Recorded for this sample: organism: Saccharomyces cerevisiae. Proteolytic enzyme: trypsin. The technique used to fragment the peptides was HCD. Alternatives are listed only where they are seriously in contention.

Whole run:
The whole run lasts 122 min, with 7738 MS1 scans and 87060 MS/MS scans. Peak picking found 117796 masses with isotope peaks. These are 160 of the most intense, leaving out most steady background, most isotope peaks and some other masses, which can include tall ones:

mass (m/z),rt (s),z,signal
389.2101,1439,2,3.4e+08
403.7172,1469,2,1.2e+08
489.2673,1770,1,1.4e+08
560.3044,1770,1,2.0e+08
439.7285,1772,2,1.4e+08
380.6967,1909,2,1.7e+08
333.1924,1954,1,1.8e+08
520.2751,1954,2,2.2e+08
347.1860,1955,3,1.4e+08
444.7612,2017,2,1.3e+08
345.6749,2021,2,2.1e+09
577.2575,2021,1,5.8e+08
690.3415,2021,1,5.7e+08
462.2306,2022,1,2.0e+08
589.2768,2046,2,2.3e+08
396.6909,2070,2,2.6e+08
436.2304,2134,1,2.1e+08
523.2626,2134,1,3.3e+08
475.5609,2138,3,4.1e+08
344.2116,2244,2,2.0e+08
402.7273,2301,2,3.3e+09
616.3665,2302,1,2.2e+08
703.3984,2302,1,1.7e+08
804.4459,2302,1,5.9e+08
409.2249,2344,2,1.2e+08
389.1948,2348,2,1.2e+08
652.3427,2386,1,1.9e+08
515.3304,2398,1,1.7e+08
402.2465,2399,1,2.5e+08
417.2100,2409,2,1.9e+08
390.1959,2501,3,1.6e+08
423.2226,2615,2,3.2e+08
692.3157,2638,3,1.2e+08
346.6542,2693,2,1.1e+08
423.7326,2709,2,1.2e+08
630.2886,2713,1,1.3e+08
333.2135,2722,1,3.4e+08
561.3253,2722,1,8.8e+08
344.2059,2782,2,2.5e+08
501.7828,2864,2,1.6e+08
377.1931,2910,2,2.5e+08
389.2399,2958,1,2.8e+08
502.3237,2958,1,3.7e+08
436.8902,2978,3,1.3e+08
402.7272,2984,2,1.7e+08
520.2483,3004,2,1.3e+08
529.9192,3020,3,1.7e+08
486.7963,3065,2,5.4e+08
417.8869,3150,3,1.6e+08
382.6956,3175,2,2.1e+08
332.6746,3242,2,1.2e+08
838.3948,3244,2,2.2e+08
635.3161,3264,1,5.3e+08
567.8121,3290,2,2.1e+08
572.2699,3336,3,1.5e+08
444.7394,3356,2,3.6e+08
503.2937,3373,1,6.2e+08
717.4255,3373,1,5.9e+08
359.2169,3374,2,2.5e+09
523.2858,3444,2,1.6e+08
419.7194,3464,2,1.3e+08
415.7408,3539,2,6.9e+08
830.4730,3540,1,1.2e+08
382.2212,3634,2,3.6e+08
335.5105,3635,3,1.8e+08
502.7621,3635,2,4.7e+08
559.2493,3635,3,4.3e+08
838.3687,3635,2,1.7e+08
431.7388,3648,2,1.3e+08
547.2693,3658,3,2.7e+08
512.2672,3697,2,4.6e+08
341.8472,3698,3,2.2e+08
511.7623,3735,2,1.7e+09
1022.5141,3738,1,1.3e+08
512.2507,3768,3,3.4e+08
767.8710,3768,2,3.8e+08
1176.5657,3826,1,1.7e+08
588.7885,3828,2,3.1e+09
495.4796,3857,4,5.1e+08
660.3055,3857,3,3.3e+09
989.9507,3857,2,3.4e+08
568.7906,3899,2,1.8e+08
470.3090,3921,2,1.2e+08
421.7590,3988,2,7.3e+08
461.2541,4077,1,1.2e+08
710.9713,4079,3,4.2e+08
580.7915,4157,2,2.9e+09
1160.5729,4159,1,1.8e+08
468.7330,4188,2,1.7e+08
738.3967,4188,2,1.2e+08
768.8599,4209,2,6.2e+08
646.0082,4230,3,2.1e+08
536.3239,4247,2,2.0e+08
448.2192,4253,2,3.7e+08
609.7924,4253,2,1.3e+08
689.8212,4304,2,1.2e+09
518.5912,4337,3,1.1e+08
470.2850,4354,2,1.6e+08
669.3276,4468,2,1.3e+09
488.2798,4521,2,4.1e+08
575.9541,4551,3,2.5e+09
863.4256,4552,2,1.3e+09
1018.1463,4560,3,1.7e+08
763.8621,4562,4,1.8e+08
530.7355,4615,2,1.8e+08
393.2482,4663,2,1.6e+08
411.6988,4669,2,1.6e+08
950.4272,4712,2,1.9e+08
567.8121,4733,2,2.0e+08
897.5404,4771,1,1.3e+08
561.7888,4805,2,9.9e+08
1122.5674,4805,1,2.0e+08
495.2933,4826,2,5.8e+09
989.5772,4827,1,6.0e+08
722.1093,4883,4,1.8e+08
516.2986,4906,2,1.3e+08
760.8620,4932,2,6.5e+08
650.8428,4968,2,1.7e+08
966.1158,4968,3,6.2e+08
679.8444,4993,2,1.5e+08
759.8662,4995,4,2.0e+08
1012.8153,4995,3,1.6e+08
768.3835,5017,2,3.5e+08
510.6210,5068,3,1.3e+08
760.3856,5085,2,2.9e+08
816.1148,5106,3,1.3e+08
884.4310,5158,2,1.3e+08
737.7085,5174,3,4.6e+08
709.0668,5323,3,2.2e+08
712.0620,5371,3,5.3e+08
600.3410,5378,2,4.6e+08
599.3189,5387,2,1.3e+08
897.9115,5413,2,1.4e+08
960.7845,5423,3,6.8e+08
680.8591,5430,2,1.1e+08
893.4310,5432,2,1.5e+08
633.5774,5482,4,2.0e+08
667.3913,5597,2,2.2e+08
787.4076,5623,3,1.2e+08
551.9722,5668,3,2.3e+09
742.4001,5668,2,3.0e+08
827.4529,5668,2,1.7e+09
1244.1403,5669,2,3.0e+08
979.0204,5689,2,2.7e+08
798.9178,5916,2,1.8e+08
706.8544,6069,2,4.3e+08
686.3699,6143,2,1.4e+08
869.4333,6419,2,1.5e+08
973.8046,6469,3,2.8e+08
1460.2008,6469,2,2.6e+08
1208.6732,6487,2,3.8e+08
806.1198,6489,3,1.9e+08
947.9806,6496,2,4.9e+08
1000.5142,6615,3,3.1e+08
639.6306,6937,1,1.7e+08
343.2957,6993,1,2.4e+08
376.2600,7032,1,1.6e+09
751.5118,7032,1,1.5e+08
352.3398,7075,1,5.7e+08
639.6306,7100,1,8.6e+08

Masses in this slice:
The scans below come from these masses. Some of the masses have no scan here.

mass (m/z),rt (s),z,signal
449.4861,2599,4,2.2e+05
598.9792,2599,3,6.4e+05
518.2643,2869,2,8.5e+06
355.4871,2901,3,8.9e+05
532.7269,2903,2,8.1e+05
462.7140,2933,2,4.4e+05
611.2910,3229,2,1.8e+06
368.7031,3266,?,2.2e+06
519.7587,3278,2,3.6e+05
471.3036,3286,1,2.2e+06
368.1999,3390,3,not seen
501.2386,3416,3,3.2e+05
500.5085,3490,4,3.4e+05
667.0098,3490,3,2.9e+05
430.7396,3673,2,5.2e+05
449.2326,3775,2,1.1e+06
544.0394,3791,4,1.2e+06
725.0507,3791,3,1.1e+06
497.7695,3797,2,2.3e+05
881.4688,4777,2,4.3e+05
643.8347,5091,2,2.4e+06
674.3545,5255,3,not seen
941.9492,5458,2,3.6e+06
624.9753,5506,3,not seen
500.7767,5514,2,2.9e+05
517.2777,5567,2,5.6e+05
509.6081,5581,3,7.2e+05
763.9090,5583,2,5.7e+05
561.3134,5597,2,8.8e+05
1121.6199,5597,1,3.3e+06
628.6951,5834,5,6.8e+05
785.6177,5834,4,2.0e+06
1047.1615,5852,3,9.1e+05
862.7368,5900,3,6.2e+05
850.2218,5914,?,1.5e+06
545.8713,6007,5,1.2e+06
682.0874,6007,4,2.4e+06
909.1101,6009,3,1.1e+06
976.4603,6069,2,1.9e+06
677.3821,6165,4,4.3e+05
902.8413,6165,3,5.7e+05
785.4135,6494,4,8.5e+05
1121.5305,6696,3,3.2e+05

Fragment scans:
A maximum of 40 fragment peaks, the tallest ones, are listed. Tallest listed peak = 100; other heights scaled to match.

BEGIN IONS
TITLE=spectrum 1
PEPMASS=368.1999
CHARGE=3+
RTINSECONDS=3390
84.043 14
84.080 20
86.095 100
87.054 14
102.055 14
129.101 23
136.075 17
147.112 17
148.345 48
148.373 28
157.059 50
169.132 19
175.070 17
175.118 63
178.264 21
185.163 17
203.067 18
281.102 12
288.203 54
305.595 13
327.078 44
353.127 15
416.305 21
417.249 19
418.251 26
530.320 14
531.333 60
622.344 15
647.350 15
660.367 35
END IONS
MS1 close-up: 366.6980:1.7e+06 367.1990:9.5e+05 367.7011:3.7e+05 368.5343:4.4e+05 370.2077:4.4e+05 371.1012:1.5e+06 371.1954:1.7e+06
Match: TNNLEDKLR
Probability: 99%
Other possibilities: nothing close
Peak labels:
| m/z | ion |
|---|---|
| 84.043 | E-18 immonium |
| 84.080 | K-17 immonium |
| 86.095 | L/I immonium |
| 87.054 | N immonium |
| 102.055 | E immonium |
| 175.118 | y1 |
| 288.203 | y2 |
| 416.305 | y3 |
| 531.333 | y4 |
| 660.367 | y5 |

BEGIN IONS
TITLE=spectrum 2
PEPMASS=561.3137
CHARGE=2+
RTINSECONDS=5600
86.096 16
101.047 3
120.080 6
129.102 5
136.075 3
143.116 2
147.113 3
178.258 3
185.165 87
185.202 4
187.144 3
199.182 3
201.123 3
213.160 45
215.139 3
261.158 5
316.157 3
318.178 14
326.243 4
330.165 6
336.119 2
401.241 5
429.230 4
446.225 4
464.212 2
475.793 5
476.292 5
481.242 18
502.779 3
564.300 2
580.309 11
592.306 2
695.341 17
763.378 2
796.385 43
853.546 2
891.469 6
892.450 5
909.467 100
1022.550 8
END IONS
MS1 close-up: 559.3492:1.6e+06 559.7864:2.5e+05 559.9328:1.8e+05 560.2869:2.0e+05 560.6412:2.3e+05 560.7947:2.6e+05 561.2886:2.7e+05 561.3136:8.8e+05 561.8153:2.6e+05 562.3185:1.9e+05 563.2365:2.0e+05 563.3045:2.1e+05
Match: VILTDVYGNK
Probability: 99%
Other possibilities: nothing close
Peak labels:
| m/z | ion |
|---|---|
| 86.096 | L/I immonium |
| 129.102 | y1-18 |
| 136.075 | Y immonium |
| 147.113 | y1 |
| 185.165 | a2 |
| 187.144 | int. LT-28 |
| 213.160 | b2 |
| 215.139 | int. LT |
| 261.158 | y2 |
| 318.178 | y3 |
| 326.243 | b3 |
| 330.165 | int. LTD |
| 464.212 | y4-17 |
| 481.242 | y4 |
| 502.779 | y9-18^2+ |
| 580.309 | y5 |
| 695.341 | y6 |
| 796.385 | y7 |
| 891.469 | y8-18 |
| 892.450 | y8-17 |
| 909.467 | y8 |
| 1022.550 | y9 |

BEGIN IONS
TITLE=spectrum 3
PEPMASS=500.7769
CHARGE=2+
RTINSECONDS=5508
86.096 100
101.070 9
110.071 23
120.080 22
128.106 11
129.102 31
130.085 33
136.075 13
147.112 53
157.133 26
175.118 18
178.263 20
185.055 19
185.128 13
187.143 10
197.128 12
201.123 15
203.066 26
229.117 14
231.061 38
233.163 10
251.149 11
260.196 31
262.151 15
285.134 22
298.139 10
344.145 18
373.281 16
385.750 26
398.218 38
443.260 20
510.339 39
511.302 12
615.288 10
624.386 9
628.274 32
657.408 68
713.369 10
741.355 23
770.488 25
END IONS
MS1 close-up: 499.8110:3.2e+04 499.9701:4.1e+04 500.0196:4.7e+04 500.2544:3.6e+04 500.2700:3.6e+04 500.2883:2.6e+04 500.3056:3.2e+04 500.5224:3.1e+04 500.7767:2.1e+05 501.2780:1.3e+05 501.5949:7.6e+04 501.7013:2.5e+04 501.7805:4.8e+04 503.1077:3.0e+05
Match: DDLFHILK
Probability: 99%
Other possibilities: nothing close
Peak labels:
| m/z | ion |
|---|---|
| 86.096 | L/I immonium |
| 110.071 | H immonium |
| 120.080 | F immonium |
| 129.102 | y1-18 |
| 130.085 | y1-17 |
| 147.112 | y1 |
| 201.123 | int. DL-28 |
| 203.066 | a2 |
| 229.117 | int. DL |
| 231.061 | b2 |
| 251.149 | int. HI |
| 260.196 | y2 |
| 285.134 | int. FH |
| 344.145 | b3 |
| 373.281 | y3 |
| 385.750 | y6^2+ |
| 398.218 | int. LFH |
| 443.260 | y7^2+ |
| 510.339 | y4 |
| 511.302 | int. LFHI |
| 628.274 | b5 |
| 657.408 | y5 |
| 741.355 | b6 |
| 770.488 | y6 |

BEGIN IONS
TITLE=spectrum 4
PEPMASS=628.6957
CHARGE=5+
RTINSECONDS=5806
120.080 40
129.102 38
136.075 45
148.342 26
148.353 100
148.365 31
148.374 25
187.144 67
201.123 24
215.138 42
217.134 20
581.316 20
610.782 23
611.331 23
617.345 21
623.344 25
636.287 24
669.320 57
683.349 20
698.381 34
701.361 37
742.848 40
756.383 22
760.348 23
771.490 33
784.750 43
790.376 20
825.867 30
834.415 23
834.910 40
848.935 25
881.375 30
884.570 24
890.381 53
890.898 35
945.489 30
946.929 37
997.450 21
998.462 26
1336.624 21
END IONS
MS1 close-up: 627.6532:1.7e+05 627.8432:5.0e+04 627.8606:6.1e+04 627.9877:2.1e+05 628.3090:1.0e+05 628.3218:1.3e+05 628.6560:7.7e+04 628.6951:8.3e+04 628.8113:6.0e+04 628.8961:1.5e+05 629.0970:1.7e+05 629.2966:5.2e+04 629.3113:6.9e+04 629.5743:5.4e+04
Match: LKDWSAPFNSTIEMTFHESQEFHETK
Probability: 90%
Other possibilities: nothing close
Peak labels:
| m/z | ion |
|---|---|
| 120.080 | F immonium |
| 129.102 | y1-18 |
| 636.287 | y10^2+ |
| 669.320 | b17^3+ |
| 683.349 | b6-18 |
| 701.361 | b6 |
| 760.348 | y12^2+ |
| 790.376 | y6 |
| 825.867 | y13^2+ |
| 881.375 | y14-18^2+ |
| 890.381 | y14^2+ |
| 945.489 | b8 |
| 946.929 | y15^2+ |
| 997.450 | y16^2+ |
| 998.462 | b25^3+ |

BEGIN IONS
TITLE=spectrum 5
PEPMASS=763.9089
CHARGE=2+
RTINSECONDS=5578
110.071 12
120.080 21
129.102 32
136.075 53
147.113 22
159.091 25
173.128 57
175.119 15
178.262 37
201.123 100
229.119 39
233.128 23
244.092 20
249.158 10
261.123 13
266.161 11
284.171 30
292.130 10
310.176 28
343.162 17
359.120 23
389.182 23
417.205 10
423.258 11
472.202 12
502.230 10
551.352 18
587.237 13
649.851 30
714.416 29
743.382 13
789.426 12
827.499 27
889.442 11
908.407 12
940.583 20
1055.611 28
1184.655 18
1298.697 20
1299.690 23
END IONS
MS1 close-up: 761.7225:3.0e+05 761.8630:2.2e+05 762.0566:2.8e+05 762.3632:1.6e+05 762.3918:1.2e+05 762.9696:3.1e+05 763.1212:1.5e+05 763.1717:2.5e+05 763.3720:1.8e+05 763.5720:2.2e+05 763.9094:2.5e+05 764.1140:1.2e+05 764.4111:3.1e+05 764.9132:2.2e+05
Match: DINEDILYKIYK
Probability: 99%
Other possibilities: nothing close
Peak labels:
| m/z | ion |
|---|---|
| 129.102 | y1-18 |
| 136.075 | Y immonium |
| 147.113 | y1 |
| 201.123 | a2 |
| 229.119 | b2 |
| 244.092 | int. NE |
| 310.176 | y2 |
| 343.162 | b3 |
| 359.120 | int. NED |
| 423.258 | y3 |
| 472.202 | b4 |
| 551.352 | y4 |
| 587.237 | b5 |
| 649.851 | y10^2+ |
| 714.416 | y5 |
| 827.499 | y6 |
| 940.583 | y7 |
| 1055.611 | y8 |
| 1184.655 | y9 |
| 1298.697 | y10 |
| 1299.690 | y10 iso1 |

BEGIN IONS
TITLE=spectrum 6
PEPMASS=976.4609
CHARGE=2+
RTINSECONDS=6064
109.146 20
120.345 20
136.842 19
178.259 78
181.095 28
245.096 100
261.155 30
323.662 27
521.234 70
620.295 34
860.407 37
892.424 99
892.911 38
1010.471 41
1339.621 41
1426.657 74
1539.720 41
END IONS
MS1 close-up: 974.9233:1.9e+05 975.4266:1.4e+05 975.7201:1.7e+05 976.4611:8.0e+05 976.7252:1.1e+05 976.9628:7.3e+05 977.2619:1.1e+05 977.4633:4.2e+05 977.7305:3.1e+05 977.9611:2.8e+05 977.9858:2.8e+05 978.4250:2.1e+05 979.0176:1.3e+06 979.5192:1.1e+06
Match: PAPM(+15.99)ISDDVYNIVMENK
Probability: 90%
Other possibilities: nothing close
Peak labels:
| m/z | ion |
|---|---|
| 245.096 | int. PM(+15.99) |
| 261.155 | y2 |
| 521.234 | y4 |
| 620.295 | y5 |
| 892.424 | y15^2+ |
| 1339.621 | y11 |
| 1426.657 | y12 |
| 1539.720 | y13 |

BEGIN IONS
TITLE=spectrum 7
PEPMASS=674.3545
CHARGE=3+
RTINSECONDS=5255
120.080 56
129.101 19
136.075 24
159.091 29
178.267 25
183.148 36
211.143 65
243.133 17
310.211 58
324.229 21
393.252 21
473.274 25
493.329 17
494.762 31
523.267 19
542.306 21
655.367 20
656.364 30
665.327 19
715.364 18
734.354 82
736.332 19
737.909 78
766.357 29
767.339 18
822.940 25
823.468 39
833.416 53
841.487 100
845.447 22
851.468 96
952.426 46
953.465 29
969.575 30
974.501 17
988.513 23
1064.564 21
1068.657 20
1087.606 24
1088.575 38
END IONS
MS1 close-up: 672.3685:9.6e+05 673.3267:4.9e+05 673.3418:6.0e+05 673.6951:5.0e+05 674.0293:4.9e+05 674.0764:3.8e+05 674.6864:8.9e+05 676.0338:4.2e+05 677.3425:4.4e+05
Match: no confident match

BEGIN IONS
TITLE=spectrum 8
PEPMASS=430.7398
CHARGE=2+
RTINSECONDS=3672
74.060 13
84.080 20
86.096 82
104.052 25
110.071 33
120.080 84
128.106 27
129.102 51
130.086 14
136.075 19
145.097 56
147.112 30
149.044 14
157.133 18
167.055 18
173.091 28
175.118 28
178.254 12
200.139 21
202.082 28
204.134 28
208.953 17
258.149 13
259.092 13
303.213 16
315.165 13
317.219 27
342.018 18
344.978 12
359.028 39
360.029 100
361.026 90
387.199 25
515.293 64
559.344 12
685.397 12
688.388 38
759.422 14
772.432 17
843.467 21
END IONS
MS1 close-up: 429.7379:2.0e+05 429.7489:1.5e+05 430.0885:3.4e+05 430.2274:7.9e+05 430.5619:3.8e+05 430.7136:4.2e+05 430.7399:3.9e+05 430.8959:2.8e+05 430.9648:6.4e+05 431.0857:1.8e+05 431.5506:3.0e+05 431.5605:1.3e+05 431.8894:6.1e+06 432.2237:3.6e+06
Match: TAEEILGK
Probability: 99%
Other possibilities: nothing close
Peak labels:
| m/z | ion |
|---|---|
| 74.060 | a1 |
| 84.080 | K-17 immonium |
| 86.096 | L/I immonium |
| 129.102 | y1-18 |
| 130.086 | y1-17 |
| 145.097 | a2 |
| 147.112 | y1 |
| 173.091 | b2 |
| 204.134 | y2 |
| 317.219 | y3 |
| 559.344 | y5 |
| 688.388 | y6 |
| 759.422 | y7 |

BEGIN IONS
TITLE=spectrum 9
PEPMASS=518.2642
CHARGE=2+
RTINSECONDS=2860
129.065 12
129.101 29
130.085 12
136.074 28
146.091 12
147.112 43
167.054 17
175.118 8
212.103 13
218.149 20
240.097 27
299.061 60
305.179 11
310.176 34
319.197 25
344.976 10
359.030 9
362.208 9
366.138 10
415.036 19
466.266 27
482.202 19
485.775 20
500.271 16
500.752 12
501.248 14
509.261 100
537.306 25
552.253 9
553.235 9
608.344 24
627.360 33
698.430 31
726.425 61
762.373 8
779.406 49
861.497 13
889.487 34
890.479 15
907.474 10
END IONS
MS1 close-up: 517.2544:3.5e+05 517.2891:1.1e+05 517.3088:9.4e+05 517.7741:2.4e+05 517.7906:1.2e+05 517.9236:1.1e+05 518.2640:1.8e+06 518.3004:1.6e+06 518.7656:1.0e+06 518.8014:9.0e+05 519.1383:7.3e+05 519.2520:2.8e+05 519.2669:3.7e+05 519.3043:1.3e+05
Match: QQGNAAFTAK
Probability: 99%
Other possibilities: nothing close
Peak labels:
| m/z | ion |
|---|---|
| 129.101 | y1-18 |
| 130.085 | y1-17 |
| 147.112 | y1 |
| 218.149 | y2 |
| 240.097 | b2-17 |
| 319.197 | y3 |
| 466.266 | y4 |
| 482.202 | b5-17 |
| 509.261 | precursor-18^2+ |
| 537.306 | y5 |
| 552.253 | b6-18 |
| 553.235 | b6-17 |
| 608.344 | y6 |
| 762.373 | y8-17 |
| 779.406 | y8 |
| 907.474 | y9 |

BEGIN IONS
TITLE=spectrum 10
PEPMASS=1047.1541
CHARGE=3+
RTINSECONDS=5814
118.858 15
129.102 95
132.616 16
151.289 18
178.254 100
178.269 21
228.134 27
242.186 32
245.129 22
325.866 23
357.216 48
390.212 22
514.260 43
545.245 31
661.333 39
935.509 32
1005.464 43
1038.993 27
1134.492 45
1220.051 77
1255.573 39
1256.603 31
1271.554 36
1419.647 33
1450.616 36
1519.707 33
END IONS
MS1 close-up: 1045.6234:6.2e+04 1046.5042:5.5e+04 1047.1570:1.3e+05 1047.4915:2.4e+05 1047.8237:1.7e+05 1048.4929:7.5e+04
Match: LKDWSAPFNSTIEMTFHESQEFHETK
Probability: 90%
Other possibilities: nothing close
Peak labels:
| m/z | ion |
|---|---|
| 129.102 | y1-18 |
| 242.186 | b2 |
| 245.129 | int. PF |
| 357.216 | b3 |
| 514.260 | y4 |
| 661.333 | y5 |
| 1005.464 | y8 |
| 1134.492 | y9 |
| 1220.051 | y20^2+ |
| 1255.573 | y21^2+ |
| 1271.554 | y10 |
| 1519.707 | y12 |

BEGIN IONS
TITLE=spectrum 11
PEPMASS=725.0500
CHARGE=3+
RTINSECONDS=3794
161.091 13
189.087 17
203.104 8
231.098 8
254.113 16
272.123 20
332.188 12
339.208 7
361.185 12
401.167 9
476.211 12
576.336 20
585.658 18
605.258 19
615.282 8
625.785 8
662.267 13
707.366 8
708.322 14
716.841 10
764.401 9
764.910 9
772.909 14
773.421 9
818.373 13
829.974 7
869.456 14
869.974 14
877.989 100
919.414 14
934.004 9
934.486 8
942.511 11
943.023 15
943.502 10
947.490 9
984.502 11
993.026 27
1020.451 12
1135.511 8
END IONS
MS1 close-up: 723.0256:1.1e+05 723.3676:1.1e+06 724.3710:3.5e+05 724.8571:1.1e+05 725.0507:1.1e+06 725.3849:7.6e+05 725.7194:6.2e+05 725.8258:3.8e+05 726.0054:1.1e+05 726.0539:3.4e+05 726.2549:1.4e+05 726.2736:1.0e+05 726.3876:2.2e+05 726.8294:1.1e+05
Match: STTEPIQLNNKHDLHLGQK
Probability: 90%
Other possibilities: nothing close
Peak labels:
| m/z | ion |
|---|---|
| 161.091 | a2 |
| 189.087 | b2 |
| 231.098 | int. TE |
| 272.123 | b3-18 |
| 332.188 | y3 |
| 401.167 | b4-18 |
| 764.401 | y13-17^2+ |
| 764.910 | y13-17^2+ iso1 |
| 772.909 | y13^2+ |
| 869.456 | y15-17^2+ |
| 877.989 | y15^2+ |
| 934.004 | y16-17^2+ |
| 942.511 | y16^2+ |
| 947.490 | y8 |
| 984.502 | b9 |
| 993.026 | y17^2+ |

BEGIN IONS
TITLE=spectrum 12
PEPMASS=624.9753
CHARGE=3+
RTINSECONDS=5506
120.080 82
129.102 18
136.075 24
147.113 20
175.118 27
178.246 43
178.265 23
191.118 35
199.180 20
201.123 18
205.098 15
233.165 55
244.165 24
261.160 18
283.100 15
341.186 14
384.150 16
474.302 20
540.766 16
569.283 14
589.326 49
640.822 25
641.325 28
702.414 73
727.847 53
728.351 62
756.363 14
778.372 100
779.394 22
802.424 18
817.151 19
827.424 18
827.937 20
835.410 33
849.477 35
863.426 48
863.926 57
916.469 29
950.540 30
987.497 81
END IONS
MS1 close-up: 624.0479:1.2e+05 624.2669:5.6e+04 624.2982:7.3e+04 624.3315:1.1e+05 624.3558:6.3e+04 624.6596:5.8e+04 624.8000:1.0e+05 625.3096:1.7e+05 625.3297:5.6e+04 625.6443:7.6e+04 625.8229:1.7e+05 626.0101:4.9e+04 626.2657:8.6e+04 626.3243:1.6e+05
Match: FGLTC[+71.0371]TVFMGAEDVRR
Probability: 90%
Other possibilities: nothing close
Peak labels:
| m/z | ion |
|---|---|
| 120.080 | F immonium |
| 175.118 | y1 |
| 205.098 | b2 |
| 540.766 | y9^2+ |
| 640.822 | y11^2+ |
| 641.325 | y11^2+ iso1 |
| 727.847 | y12^2+ |
| 728.351 | y12^2+ iso1 |
| 778.372 | y13^2+ |
| 802.424 | y7 |
| 863.426 | y15^2+ |
| 863.926 | y15^2+ iso1 |

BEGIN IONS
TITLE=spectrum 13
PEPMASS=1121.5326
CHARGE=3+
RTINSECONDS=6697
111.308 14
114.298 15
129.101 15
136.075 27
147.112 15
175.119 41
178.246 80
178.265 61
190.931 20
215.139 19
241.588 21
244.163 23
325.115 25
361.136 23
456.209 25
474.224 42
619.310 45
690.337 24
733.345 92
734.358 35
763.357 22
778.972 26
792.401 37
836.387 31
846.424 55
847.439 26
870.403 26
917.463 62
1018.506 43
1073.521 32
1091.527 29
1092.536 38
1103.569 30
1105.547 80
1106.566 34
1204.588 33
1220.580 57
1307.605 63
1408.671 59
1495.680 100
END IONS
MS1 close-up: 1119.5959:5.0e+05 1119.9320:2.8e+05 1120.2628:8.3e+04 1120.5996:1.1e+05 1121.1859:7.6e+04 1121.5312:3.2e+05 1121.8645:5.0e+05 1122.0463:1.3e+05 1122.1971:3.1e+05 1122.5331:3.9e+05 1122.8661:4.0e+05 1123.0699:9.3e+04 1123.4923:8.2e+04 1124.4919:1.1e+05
Match: SGSEILFDEILSAYENVSTSDSTALNSEIDR
Probability: 99%
Other possibilities: nothing close
Peak labels:
| m/z | ion |
|---|---|
| 136.075 | Y immonium |
| 175.119 | y1 |
| 361.136 | b4 |
| 456.209 | b5-18 |
| 474.224 | b5 |
| 619.310 | y5 |
| 733.345 | y6 |
| 734.358 | b7 |
| 846.424 | y7 |
| 917.463 | y8 |
| 1018.506 | y9 |
| 1073.521 | b10-18 |
| 1091.527 | b10 |
| 1092.536 | b10 iso1 |
| 1105.547 | y10 |
| 1204.588 | b11 |
| 1220.580 | y11 |
| 1307.605 | y12 |
| 1408.671 | y13 |
| 1495.680 | y14 |

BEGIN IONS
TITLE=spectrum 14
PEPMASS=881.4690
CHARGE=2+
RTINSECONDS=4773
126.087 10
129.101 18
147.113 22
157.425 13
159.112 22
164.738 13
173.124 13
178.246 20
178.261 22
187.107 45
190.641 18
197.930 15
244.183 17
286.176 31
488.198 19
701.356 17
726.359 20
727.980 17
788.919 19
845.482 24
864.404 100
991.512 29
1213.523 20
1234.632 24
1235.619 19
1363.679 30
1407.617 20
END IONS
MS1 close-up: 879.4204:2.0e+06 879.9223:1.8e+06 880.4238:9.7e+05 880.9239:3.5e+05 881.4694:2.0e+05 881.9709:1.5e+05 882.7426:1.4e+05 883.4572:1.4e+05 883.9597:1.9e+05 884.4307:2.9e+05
Match: SVVIEDKDVIETC[+71.0371]LK
Probability: 90%
Other possibilities: nothing close
Peak labels:
| m/z | ion |
|---|---|
| 129.101 | y1-18 |
| 147.113 | y1 |
| 159.112 | a2 |
| 187.107 | b2 |
| 286.176 | b3 |
| 488.198 | int. EDKD |
| 991.512 | y8 |
| 1234.632 | y10 |
| 1363.679 | y11 |

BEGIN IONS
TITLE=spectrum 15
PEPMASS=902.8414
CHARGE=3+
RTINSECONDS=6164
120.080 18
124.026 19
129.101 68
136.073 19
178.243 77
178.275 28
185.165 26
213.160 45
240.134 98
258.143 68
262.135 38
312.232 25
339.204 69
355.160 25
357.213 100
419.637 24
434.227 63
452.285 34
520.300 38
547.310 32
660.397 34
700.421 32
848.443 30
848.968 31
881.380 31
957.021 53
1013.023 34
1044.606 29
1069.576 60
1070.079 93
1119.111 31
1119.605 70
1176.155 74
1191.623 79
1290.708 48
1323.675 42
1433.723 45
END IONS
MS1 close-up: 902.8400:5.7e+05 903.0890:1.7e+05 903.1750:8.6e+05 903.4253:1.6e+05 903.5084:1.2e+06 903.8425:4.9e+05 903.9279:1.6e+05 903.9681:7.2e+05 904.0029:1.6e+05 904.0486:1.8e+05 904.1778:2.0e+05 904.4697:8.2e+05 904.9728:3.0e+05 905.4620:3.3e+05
Match: EKVIVILTDVYGNKFNNVLLTADK
Probability: 90%
Other possibilities: nothing close
Peak labels:
| m/z | ion |
|---|---|
| 120.080 | F immonium |
| 129.101 | y1-18 |
| 136.073 | Y immonium |
| 185.165 | int. VI-28 |
| 213.160 | int. VI |
| 240.134 | b2-18 |
| 258.143 | b2 |
| 262.135 | y2 |
| 339.204 | b3-18 |
| 357.213 | b3 |
| 434.227 | y4 |
| 452.285 | b4-18 |
| 547.310 | y5 |
| 660.397 | y6 |
| 848.443 | y15^2+ |
| 1013.023 | y18^2+ |
| 1069.576 | y19^2+ |
| 1070.079 | y19^2+ iso1 |
| 1119.111 | y20^2+ |
| 1119.605 | y20^2+ iso1 |

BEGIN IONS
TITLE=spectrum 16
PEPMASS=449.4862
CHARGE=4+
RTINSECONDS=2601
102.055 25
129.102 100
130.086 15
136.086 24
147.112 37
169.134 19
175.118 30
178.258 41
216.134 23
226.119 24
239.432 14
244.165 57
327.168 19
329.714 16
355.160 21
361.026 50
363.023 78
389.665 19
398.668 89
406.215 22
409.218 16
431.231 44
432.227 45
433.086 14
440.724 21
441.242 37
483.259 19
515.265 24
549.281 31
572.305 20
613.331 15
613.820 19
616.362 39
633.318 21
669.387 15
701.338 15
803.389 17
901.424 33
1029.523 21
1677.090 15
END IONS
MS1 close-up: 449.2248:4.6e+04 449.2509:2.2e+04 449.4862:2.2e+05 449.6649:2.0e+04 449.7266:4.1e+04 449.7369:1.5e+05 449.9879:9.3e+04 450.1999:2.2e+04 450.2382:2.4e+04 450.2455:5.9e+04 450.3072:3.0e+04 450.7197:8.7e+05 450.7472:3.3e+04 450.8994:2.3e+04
Match: SKPQEPVKAEEAEQPK
Probability: 99%
Other possibilities: nothing close
Peak labels:
| m/z | ion |
|---|---|
| 102.055 | E immonium |
| 129.102 | y1-18 |
| 130.086 | y1-17 |
| 147.112 | y1 |
| 216.134 | b2 |
| 244.165 | y2 |
| 355.160 | int. PQE |
| 409.218 | y11^3+ |
| 432.227 | b12^3+ |
| 441.242 | b4 |
| 483.259 | y4-18 |
| 515.265 | y9^2+ |
| 572.305 | y5 |
| 613.331 | y11^2+ |
| 701.338 | y6 |
| 901.424 | y8 |
| 1029.523 | y9 |

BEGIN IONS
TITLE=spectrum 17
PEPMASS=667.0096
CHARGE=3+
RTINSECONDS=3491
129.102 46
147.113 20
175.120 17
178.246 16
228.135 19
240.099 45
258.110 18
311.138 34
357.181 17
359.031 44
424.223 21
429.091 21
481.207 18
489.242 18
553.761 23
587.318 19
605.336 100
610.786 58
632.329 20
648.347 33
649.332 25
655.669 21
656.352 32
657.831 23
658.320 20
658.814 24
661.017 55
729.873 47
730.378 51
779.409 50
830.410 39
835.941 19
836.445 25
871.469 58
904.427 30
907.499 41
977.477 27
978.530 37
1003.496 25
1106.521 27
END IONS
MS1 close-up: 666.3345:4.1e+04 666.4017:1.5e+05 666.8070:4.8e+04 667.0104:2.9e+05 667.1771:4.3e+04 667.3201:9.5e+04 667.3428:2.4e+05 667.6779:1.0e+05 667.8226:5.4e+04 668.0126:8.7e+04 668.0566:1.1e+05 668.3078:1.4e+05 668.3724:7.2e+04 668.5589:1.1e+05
Match: EQAIVHEDVASSKPPTYK
Probability: 90%
Other possibilities: nothing close
Peak labels:
| m/z | ion |
|---|---|
| 129.102 | y1-18 |
| 147.113 | y1 |
| 240.099 | b2-18 |
| 258.110 | b2 |
| 311.138 | b3-18 |
| 424.223 | b4-18 |
| 481.207 | int. VHED |
| 587.318 | y5-18 |
| 605.336 | y5 |
| 661.017 | precursor-18^3+ |
| 729.873 | y13^2+ |
| 730.378 | y13^2+ iso1 |
| 779.409 | y14^2+ |
| 835.941 | y15^2+ |
| 836.445 | y15^2+ iso1 |
| 871.469 | y16^2+ |
| 904.427 | b8-18 |
| 907.499 | y8 |
| 978.530 | y9 |
| 1003.496 | b9-18 |

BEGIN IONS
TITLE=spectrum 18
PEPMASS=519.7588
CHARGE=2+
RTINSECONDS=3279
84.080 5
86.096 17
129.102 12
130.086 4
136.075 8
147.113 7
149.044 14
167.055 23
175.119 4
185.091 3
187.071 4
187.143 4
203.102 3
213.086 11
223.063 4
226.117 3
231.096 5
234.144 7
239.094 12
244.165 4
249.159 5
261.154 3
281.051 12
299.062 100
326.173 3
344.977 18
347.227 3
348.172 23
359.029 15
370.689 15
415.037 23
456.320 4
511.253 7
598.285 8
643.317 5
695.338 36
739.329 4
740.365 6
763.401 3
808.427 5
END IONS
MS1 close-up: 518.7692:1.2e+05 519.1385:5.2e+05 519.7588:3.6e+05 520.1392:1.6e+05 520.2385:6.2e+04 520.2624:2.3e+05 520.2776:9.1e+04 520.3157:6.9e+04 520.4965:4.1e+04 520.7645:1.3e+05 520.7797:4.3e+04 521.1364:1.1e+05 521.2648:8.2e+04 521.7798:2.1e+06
Match: ETLPSSYNK
Probability: 99%
Other possibilities: nothing close
Peak labels:
| m/z | ion |
|---|---|
| 84.080 | K-17 immonium |
| 86.096 | L/I immonium |
| 129.102 | y1-18 |
| 130.086 | y1-17 |
| 136.075 | Y immonium |
| 147.113 | y1 |
| 203.102 | a2 |
| 213.086 | b2-18 |
| 231.096 | b2 |
| 261.154 | y2 |
| 326.173 | b3-18 |
| 348.172 | y6^2+ |
| 511.253 | y4 |
| 598.285 | y5 |
| 695.338 | y6 |
| 808.427 | y7 |

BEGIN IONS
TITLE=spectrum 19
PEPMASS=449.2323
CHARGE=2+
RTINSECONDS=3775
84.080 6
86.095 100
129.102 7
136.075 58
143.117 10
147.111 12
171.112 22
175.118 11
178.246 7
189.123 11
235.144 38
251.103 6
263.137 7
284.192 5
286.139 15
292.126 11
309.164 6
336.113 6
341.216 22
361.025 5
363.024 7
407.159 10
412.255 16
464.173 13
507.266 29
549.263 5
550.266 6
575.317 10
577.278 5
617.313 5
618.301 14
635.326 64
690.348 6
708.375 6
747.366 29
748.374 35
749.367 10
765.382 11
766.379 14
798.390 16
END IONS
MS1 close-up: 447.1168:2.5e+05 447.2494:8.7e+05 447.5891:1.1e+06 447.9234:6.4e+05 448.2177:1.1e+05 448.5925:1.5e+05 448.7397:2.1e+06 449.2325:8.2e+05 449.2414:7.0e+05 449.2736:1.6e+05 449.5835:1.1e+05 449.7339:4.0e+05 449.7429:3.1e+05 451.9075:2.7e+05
Match: VYQFNAR
Probability: 98%
Other possibilities: nothing close
Peak labels:
| m/z | ion |
|---|---|
| 136.075 | Y immonium |
| 175.118 | y1 |
| 235.144 | a2 |
| 263.137 | b2 |
| 507.266 | y4 |
| 618.301 | y5-17 |
| 635.326 | y5 |
| 798.390 | y6 |

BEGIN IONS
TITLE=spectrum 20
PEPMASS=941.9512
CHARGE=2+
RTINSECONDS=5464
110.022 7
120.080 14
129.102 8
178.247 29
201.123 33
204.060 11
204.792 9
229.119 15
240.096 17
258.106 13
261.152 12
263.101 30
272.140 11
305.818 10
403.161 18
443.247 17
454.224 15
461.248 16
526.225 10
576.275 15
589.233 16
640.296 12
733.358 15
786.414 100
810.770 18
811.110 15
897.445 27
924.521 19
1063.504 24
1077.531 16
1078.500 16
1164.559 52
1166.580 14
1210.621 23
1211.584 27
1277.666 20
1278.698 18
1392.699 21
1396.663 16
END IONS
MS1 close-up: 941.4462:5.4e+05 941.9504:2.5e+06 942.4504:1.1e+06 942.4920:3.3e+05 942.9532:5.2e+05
Match: FDASANLSYQPIDQWK
Probability: 90%
Other possibilities: nothing close
Peak labels:
| m/z | ion |
|---|---|
| 120.080 | F immonium |
| 129.102 | y1-18 |
| 201.123 | int. LS |
| 229.119 | int. ID |
| 263.101 | b2 |
| 403.161 | b4-18 |
| 461.248 | y3 |
| 576.275 | y4 |
| 589.233 | b6-17 |
| 786.414 | y6 |
| 897.445 | y7-17 |
| 1077.531 | y8 |
| 1164.559 | y9 |
| 1277.666 | y10 |

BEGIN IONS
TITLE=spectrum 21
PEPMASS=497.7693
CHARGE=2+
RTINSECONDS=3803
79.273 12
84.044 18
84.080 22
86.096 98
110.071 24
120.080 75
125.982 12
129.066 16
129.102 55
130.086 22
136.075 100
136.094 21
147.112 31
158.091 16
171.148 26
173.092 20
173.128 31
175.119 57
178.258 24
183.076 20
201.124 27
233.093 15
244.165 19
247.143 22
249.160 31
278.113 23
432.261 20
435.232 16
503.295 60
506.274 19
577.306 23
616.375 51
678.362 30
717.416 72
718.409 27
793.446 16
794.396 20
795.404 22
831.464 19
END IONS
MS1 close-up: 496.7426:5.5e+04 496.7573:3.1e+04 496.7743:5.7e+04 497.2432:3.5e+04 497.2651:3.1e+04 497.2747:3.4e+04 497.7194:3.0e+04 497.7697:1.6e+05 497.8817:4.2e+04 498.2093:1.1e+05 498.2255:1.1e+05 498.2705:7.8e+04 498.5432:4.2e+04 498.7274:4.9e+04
Match: YNTILTNR
Probability: 75%
Other possibilities: YNTLAAVSR (prob. 15%)
More than one peptide fits the precursor and some of the fragments.
Peak labels for the first candidate:
| m/z | ion |
|---|---|
| 86.096 | L/I immonium |
| 136.075 | Y immonium |
| 158.091 | y1-17 |
| 175.119 | y1 |
| 278.113 | b2 |
| 503.295 | y4 |
| 616.375 | y5 |
| 717.416 | y6 |
| 831.464 | y7 |

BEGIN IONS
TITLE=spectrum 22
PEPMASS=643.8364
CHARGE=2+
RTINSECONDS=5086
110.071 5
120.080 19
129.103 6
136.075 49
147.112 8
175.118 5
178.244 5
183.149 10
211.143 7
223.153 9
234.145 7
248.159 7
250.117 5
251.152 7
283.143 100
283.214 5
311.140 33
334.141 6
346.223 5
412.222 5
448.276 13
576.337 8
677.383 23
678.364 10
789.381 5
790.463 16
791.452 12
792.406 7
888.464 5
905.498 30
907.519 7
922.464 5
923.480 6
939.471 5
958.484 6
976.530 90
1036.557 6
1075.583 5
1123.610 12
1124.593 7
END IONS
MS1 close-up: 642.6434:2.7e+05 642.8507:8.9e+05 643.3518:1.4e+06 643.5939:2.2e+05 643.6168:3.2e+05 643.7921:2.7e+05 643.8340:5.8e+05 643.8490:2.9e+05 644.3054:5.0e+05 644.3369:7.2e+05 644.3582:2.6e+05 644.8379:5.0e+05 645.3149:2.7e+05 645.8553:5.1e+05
Match: YFADLTQSITK
Probability: 99%
Other possibilities: nothing close
Peak labels:
| m/z | ion |
|---|---|
| 120.080 | F immonium |
| 129.103 | y1-18 |
| 136.075 | Y immonium |
| 147.112 | y1 |
| 248.159 | y2 |
| 283.143 | a2 |
| 311.140 | b2 |
| 334.141 | int. FAD |
| 448.276 | y4 |
| 576.337 | y5 |
| 677.383 | y6 |
| 790.463 | y7 |
| 888.464 | y8-17 |
| 905.498 | y8 |
| 976.530 | y9 |
| 1123.610 | y10 |

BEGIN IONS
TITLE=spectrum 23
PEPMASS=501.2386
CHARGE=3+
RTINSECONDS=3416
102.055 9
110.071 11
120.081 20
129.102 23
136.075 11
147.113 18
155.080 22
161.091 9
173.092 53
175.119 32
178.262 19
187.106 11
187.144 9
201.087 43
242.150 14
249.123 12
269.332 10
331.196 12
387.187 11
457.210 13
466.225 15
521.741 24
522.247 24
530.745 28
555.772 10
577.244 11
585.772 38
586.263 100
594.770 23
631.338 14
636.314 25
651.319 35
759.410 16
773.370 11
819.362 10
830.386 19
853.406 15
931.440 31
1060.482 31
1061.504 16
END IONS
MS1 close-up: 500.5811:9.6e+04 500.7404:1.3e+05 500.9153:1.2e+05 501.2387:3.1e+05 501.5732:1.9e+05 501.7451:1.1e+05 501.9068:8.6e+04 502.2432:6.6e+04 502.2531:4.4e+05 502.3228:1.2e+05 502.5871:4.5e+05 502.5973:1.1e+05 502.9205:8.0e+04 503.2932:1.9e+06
Match: AEIQETGHNFAER
Probability: 99%
Other possibilities: nothing close
Peak labels:
| m/z | ion |
|---|---|
| 102.055 | E immonium |
| 110.071 | H immonium |
| 120.081 | F immonium |
| 173.092 | a2 |
| 175.119 | y1 |
| 201.087 | b2 |
| 242.150 | int. IQ |
| 387.187 | y6^2+ |
| 457.210 | y8-18^2+ |
| 466.225 | y8^2+ |
| 521.741 | y9-18^2+ |
| 522.247 | y9-18^2+ iso1 |
| 530.745 | y9^2+ |
| 585.772 | y10-18^2+ |
| 586.263 | y10-17^2+ |
| 594.770 | y10^2+ |
| 636.314 | y5 |
| 651.319 | y11^2+ |
| 773.370 | y6 |
| 830.386 | y7 |
| 931.440 | y8 |
| 1060.482 | y9 |

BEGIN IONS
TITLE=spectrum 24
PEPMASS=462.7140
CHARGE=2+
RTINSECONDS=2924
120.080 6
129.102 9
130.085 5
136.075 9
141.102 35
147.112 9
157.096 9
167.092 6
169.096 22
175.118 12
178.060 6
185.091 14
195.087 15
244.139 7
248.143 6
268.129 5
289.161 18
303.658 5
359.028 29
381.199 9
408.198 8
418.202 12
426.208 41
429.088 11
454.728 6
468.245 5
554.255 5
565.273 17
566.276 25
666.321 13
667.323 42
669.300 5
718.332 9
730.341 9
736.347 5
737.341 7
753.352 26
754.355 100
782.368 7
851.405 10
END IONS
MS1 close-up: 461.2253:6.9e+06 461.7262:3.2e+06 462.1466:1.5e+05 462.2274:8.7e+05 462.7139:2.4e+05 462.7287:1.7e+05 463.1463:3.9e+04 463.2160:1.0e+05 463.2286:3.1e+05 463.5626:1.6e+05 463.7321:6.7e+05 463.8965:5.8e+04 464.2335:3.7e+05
Match: GHFDTGYK
Probability: 90%
Other possibilities: nothing close
Peak labels:
| m/z | ion |
|---|---|
| 120.080 | F immonium |
| 129.102 | y1-18 |
| 130.085 | y1-17 |
| 136.075 | Y immonium |
| 147.112 | y1 |
| 167.092 | a2 |
| 195.087 | b2 |
| 468.245 | y4 |
| 730.341 | y6 |

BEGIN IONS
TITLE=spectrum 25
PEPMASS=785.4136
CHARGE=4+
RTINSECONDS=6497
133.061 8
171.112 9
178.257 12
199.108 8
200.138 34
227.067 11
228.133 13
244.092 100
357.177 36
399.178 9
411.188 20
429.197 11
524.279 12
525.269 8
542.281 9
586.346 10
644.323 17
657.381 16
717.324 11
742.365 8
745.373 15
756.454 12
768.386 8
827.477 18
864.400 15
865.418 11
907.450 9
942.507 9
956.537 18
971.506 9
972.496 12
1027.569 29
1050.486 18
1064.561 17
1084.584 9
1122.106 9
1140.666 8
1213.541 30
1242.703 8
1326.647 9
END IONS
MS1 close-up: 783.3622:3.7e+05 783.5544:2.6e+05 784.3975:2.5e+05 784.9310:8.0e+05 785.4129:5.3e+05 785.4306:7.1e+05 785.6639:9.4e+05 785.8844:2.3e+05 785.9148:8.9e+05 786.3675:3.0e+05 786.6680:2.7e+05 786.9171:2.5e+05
Match: NIDEGIQQIAIDLIHDHEILLTPTPDSK
Probability: 60%
Other possibilities: nothing close
Peak labels:
| m/z | ion |
|---|---|
| 200.138 | a2 |
| 228.133 | b2 |
| 429.197 | y4-17 |
| 644.323 | y6 |
| 745.373 | y7 |
| 972.496 | y17^2+ |
| 1064.561 | y19^2+ |

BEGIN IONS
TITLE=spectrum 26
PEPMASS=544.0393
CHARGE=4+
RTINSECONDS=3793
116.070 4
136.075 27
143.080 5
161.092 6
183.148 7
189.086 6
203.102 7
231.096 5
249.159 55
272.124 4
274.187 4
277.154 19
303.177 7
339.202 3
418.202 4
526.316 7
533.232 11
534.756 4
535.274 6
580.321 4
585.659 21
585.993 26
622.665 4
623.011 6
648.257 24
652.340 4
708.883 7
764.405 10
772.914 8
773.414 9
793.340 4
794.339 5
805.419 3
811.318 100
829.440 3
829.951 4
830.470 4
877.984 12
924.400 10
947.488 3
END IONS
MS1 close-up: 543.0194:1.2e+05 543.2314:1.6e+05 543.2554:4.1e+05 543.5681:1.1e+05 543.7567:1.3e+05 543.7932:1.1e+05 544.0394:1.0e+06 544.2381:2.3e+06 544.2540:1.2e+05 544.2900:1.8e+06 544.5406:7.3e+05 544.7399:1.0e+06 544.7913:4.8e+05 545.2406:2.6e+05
The same neutral mass as scan 11, at another charge and at about the same time. Recurring here: scan 11's b2, y8, y13^2+ and y15^2+.
Match: STTEPIQLNNKHDLHLGQK
Probability: 90%
Other possibilities: nothing close
Peak labels:
| m/z | ion |
|---|---|
| 161.092 | a2 |
| 189.086 | b2 |
| 272.124 | b3-18 |
| 585.659 | y15^3+ |
| 585.993 | y15^3+ iso1 |
| 652.340 | y11^2+ |
| 708.883 | y12^2+ |
| 764.405 | y13-17^2+ |
| 772.914 | y13^2+ |
| 773.414 | y13^2+ iso1 |
| 829.440 | y14^2+ |
| 877.984 | y15^2+ |
| 947.488 | y8 |

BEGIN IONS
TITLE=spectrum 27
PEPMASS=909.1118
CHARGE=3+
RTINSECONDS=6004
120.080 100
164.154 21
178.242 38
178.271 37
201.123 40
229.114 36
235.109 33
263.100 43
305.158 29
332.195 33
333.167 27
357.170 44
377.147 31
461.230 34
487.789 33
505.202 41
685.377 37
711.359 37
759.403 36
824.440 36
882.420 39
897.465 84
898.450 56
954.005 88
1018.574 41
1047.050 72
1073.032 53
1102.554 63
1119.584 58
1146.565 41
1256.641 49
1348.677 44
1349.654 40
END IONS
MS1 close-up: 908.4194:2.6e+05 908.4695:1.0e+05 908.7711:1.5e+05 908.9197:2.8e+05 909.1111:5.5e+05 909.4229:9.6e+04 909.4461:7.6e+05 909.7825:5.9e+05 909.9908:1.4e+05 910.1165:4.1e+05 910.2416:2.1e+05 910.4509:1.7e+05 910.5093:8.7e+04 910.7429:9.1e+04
Match: FDNQQWINYFLHTGHLHIEGQK
Probability: 99%
Other possibilities: nothing close
Peak labels:
| m/z | ion |
|---|---|
| 120.080 | F immonium |
| 235.109 | a2 |
| 263.100 | b2 |
| 332.195 | y3 |
| 377.147 | b3 |
| 461.230 | y4 |
| 505.202 | b4 |
| 685.377 | y12^2+ |
| 897.465 | y15^2+ |
| 954.005 | y16^2+ |
| 1047.050 | y17^2+ |
| 1102.554 | y10-17 |
| 1119.584 | y10 |
| 1256.641 | y11 |

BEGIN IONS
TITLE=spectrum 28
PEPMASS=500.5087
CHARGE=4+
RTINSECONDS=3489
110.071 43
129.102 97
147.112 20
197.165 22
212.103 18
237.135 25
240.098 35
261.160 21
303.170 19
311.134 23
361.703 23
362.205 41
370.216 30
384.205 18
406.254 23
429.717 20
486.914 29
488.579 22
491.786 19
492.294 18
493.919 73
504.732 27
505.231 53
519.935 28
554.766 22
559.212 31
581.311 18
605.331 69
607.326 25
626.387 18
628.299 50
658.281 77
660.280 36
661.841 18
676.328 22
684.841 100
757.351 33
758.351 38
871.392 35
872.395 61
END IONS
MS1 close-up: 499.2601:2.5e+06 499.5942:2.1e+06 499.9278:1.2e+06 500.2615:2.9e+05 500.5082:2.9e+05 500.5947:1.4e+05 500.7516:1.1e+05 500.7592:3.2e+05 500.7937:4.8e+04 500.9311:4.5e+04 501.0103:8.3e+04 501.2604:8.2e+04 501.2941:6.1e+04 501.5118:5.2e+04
Match: EQAIVHEDVASSKPPTYK
Probability: 90%
Other possibilities: nothing close
Peak labels:
| m/z | ion |
|---|---|
| 110.071 | H immonium |
| 129.102 | y1-18 |
| 147.112 | y1 |
| 240.098 | b2-18 |
| 303.170 | y5^2+ |
| 311.134 | b3-18 |
| 486.914 | y13^3+ |
| 519.935 | y14^3+ |
| 581.311 | y16^3+ |
| 605.331 | y5 |

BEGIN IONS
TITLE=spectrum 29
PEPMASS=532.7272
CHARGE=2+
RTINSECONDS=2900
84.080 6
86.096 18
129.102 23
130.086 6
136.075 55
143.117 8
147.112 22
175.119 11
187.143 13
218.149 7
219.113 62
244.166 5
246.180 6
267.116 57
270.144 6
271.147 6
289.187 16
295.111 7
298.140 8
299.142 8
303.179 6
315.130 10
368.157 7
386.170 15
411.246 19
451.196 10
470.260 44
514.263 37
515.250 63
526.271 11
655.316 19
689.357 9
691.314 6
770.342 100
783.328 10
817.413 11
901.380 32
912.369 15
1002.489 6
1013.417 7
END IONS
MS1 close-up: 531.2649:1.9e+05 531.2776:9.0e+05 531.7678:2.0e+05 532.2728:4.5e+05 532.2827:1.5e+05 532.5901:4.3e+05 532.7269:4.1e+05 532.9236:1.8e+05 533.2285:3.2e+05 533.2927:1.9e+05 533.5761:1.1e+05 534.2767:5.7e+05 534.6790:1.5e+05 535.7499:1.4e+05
Match: YMDEDVHR
Probability: 99%
Other possibilities: nothing close
Peak labels:
| m/z | ion |
|---|---|
| 136.075 | Y immonium |
| 175.119 | y1 |
| 267.116 | a2 |
| 295.111 | b2 |
| 411.246 | y3 |
| 451.196 | y7^2+ |
| 526.271 | y4 |
| 655.316 | y5 |
| 770.342 | y6 |
| 901.380 | y7 |

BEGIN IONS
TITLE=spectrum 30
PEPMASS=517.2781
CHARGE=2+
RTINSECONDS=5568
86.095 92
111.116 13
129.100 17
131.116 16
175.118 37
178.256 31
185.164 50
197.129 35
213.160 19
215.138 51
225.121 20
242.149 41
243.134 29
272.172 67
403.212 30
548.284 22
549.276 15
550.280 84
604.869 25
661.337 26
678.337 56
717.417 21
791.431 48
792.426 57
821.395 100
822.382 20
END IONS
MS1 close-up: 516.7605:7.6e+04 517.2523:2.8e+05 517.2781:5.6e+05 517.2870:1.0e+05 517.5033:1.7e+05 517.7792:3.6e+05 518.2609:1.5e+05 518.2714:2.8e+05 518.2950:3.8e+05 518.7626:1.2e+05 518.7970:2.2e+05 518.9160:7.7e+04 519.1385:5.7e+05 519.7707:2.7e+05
Match: ELLQFMPR
Probability: 99%
Other possibilities: nothing close
Peak labels:
| m/z | ion |
|---|---|
| 86.095 | L/I immonium |
| 175.118 | y1 |
| 215.138 | a2 |
| 225.121 | b2-18 |
| 242.149 | int. LQ |
| 243.134 | b2 |
| 272.172 | y2 |
| 403.212 | y3 |
| 550.280 | y4 |
| 678.337 | y5 |

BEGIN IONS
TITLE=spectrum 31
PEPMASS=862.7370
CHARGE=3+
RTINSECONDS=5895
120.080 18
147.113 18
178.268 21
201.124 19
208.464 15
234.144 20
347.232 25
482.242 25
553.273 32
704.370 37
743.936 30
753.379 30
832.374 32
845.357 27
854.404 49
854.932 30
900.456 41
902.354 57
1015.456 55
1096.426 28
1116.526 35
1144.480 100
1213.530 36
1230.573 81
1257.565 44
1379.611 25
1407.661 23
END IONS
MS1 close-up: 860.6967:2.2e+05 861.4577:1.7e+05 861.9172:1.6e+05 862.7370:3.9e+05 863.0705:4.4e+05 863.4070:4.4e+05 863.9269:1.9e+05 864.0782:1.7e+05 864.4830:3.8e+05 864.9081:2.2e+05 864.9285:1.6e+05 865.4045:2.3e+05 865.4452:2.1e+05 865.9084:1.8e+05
Match: ERADEDEGIEIVNTDFSLAYGSR
Probability: 90%
Other possibilities: nothing close
Peak labels:
| m/z | ion |
|---|---|
| 120.080 | F immonium |
| 201.124 | int. SL |
| 482.242 | y4 |
| 553.273 | y5 |
| 753.379 | y7 |
| 900.456 | y8 |
| 902.354 | b8 |
| 1116.526 | y10 |
| 1144.480 | b10 |
| 1213.530 | y11-17 |
| 1230.573 | y11 |
| 1257.565 | b11 |

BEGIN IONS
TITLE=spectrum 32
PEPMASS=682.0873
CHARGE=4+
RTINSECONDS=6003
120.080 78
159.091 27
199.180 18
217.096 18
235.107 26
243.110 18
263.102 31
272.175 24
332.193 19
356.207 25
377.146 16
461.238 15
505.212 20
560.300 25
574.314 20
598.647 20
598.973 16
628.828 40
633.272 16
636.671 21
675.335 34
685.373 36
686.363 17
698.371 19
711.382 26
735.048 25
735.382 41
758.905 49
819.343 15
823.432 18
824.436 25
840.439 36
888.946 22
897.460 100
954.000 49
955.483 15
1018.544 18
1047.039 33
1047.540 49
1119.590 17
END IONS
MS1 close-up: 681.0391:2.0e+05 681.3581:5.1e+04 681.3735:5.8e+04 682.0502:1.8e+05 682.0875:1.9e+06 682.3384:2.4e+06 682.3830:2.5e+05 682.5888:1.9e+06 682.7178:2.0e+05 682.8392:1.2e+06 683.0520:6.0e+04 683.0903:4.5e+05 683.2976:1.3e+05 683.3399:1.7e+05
Same neutral mass as scan 27, at another charge and at about the same time. The peaks in common include that scan's b4, y3, y4, y10, y12^2+, y15^2+, y16^2+ and y17^2+.
Match: FDNQQWINYFLHTGHLHIEGQK
Probability: 99%
Other possibilities: nothing close
Peak labels:
| m/z | ion |
|---|---|
| 120.080 | F immonium |
| 159.091 | W immonium |
| 235.107 | a2 |
| 243.110 | int. NQ |
| 263.102 | b2 |
| 332.193 | y3 |
| 377.146 | b3 |
| 461.238 | y4 |
| 505.212 | b4 |
| 560.300 | y10^2+ |
| 574.314 | y5 |
| 598.647 | y15^3+ |
| 628.828 | y11^2+ |
| 633.272 | b5 |
| 685.373 | y12^2+ |
| 698.371 | y17^3+ |
| 711.382 | y6 |
| 758.905 | y13^2+ |
| 819.343 | b6 |
| 840.439 | y14^2+ |
| 888.946 | y15-17^2+ |
| 897.460 | y15^2+ |
| 954.000 | y16^2+ |
| 1018.544 | y9 |
| 1047.039 | y17^2+ |
| 1047.540 | y17^2+ iso1 |
| 1119.590 | y10 |

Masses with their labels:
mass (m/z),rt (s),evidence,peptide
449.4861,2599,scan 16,SKPQEPVKAEEAEQPK
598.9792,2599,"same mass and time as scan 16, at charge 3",SKPQEPVKAEEAEQPK
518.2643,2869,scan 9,QQGNAAFTAK
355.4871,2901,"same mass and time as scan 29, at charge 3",YMDEDVHR
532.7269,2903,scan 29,YMDEDVHR
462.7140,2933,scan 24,GHFDTGYK
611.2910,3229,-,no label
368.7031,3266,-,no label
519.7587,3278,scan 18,ETLPSSYNK
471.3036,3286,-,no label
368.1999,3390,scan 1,TNNLEDKLR
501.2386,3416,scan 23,AEIQETGHNFAER
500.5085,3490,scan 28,EQAIVHEDVASSKPPTYK
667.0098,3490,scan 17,EQAIVHEDVASSKPPTYK
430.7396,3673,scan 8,TAEEILGK
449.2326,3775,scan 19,VYQFNAR
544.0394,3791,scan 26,STTEPIQLNNKHDLHLGQK
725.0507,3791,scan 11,STTEPIQLNNKHDLHLGQK
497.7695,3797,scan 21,YNTILTNR (uncertain)
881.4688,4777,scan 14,SVVIEDKDVIETC[+71.0371]LK
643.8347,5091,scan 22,YFADLTQSITK
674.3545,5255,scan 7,no label
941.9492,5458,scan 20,FDASANLSYQPIDQWK
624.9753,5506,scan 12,FGLTC[+71.0371]TVFMGAEDVRR
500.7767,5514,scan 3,DDLFHILK
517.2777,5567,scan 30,ELLQFMPR
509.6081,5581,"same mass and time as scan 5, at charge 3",DINEDILYKIYK
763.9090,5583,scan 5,DINEDILYKIYK
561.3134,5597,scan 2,VILTDVYGNK
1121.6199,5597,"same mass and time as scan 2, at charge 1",VILTDVYGNK
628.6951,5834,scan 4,LKDWSAPFNSTIEMTFHESQEFHETK
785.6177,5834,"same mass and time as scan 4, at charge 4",LKDWSAPFNSTIEMTFHESQEFHETK
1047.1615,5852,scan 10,LKDWSAPFNSTIEMTFHESQEFHETK
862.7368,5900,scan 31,ERADEDEGIEIVNTDFSLAYGSR
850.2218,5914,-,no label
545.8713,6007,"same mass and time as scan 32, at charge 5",FDNQQWINYFLHTGHLHIEGQK
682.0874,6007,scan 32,FDNQQWINYFLHTGHLHIEGQK
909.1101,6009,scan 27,FDNQQWINYFLHTGHLHIEGQK
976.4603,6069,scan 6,PAPM(+15.99)ISDDVYNIVMENK
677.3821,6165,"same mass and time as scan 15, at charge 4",EKVIVILTDVYGNKFNNVLLTADK
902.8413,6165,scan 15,EKVIVILTDVYGNKFNNVLLTADK
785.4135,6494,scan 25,NIDEGIQQIAIDLIHDHEILLTPTPDSK (uncertain)
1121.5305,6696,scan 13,SGSEILFDEILSAYENVSTSDSTALNSEIDR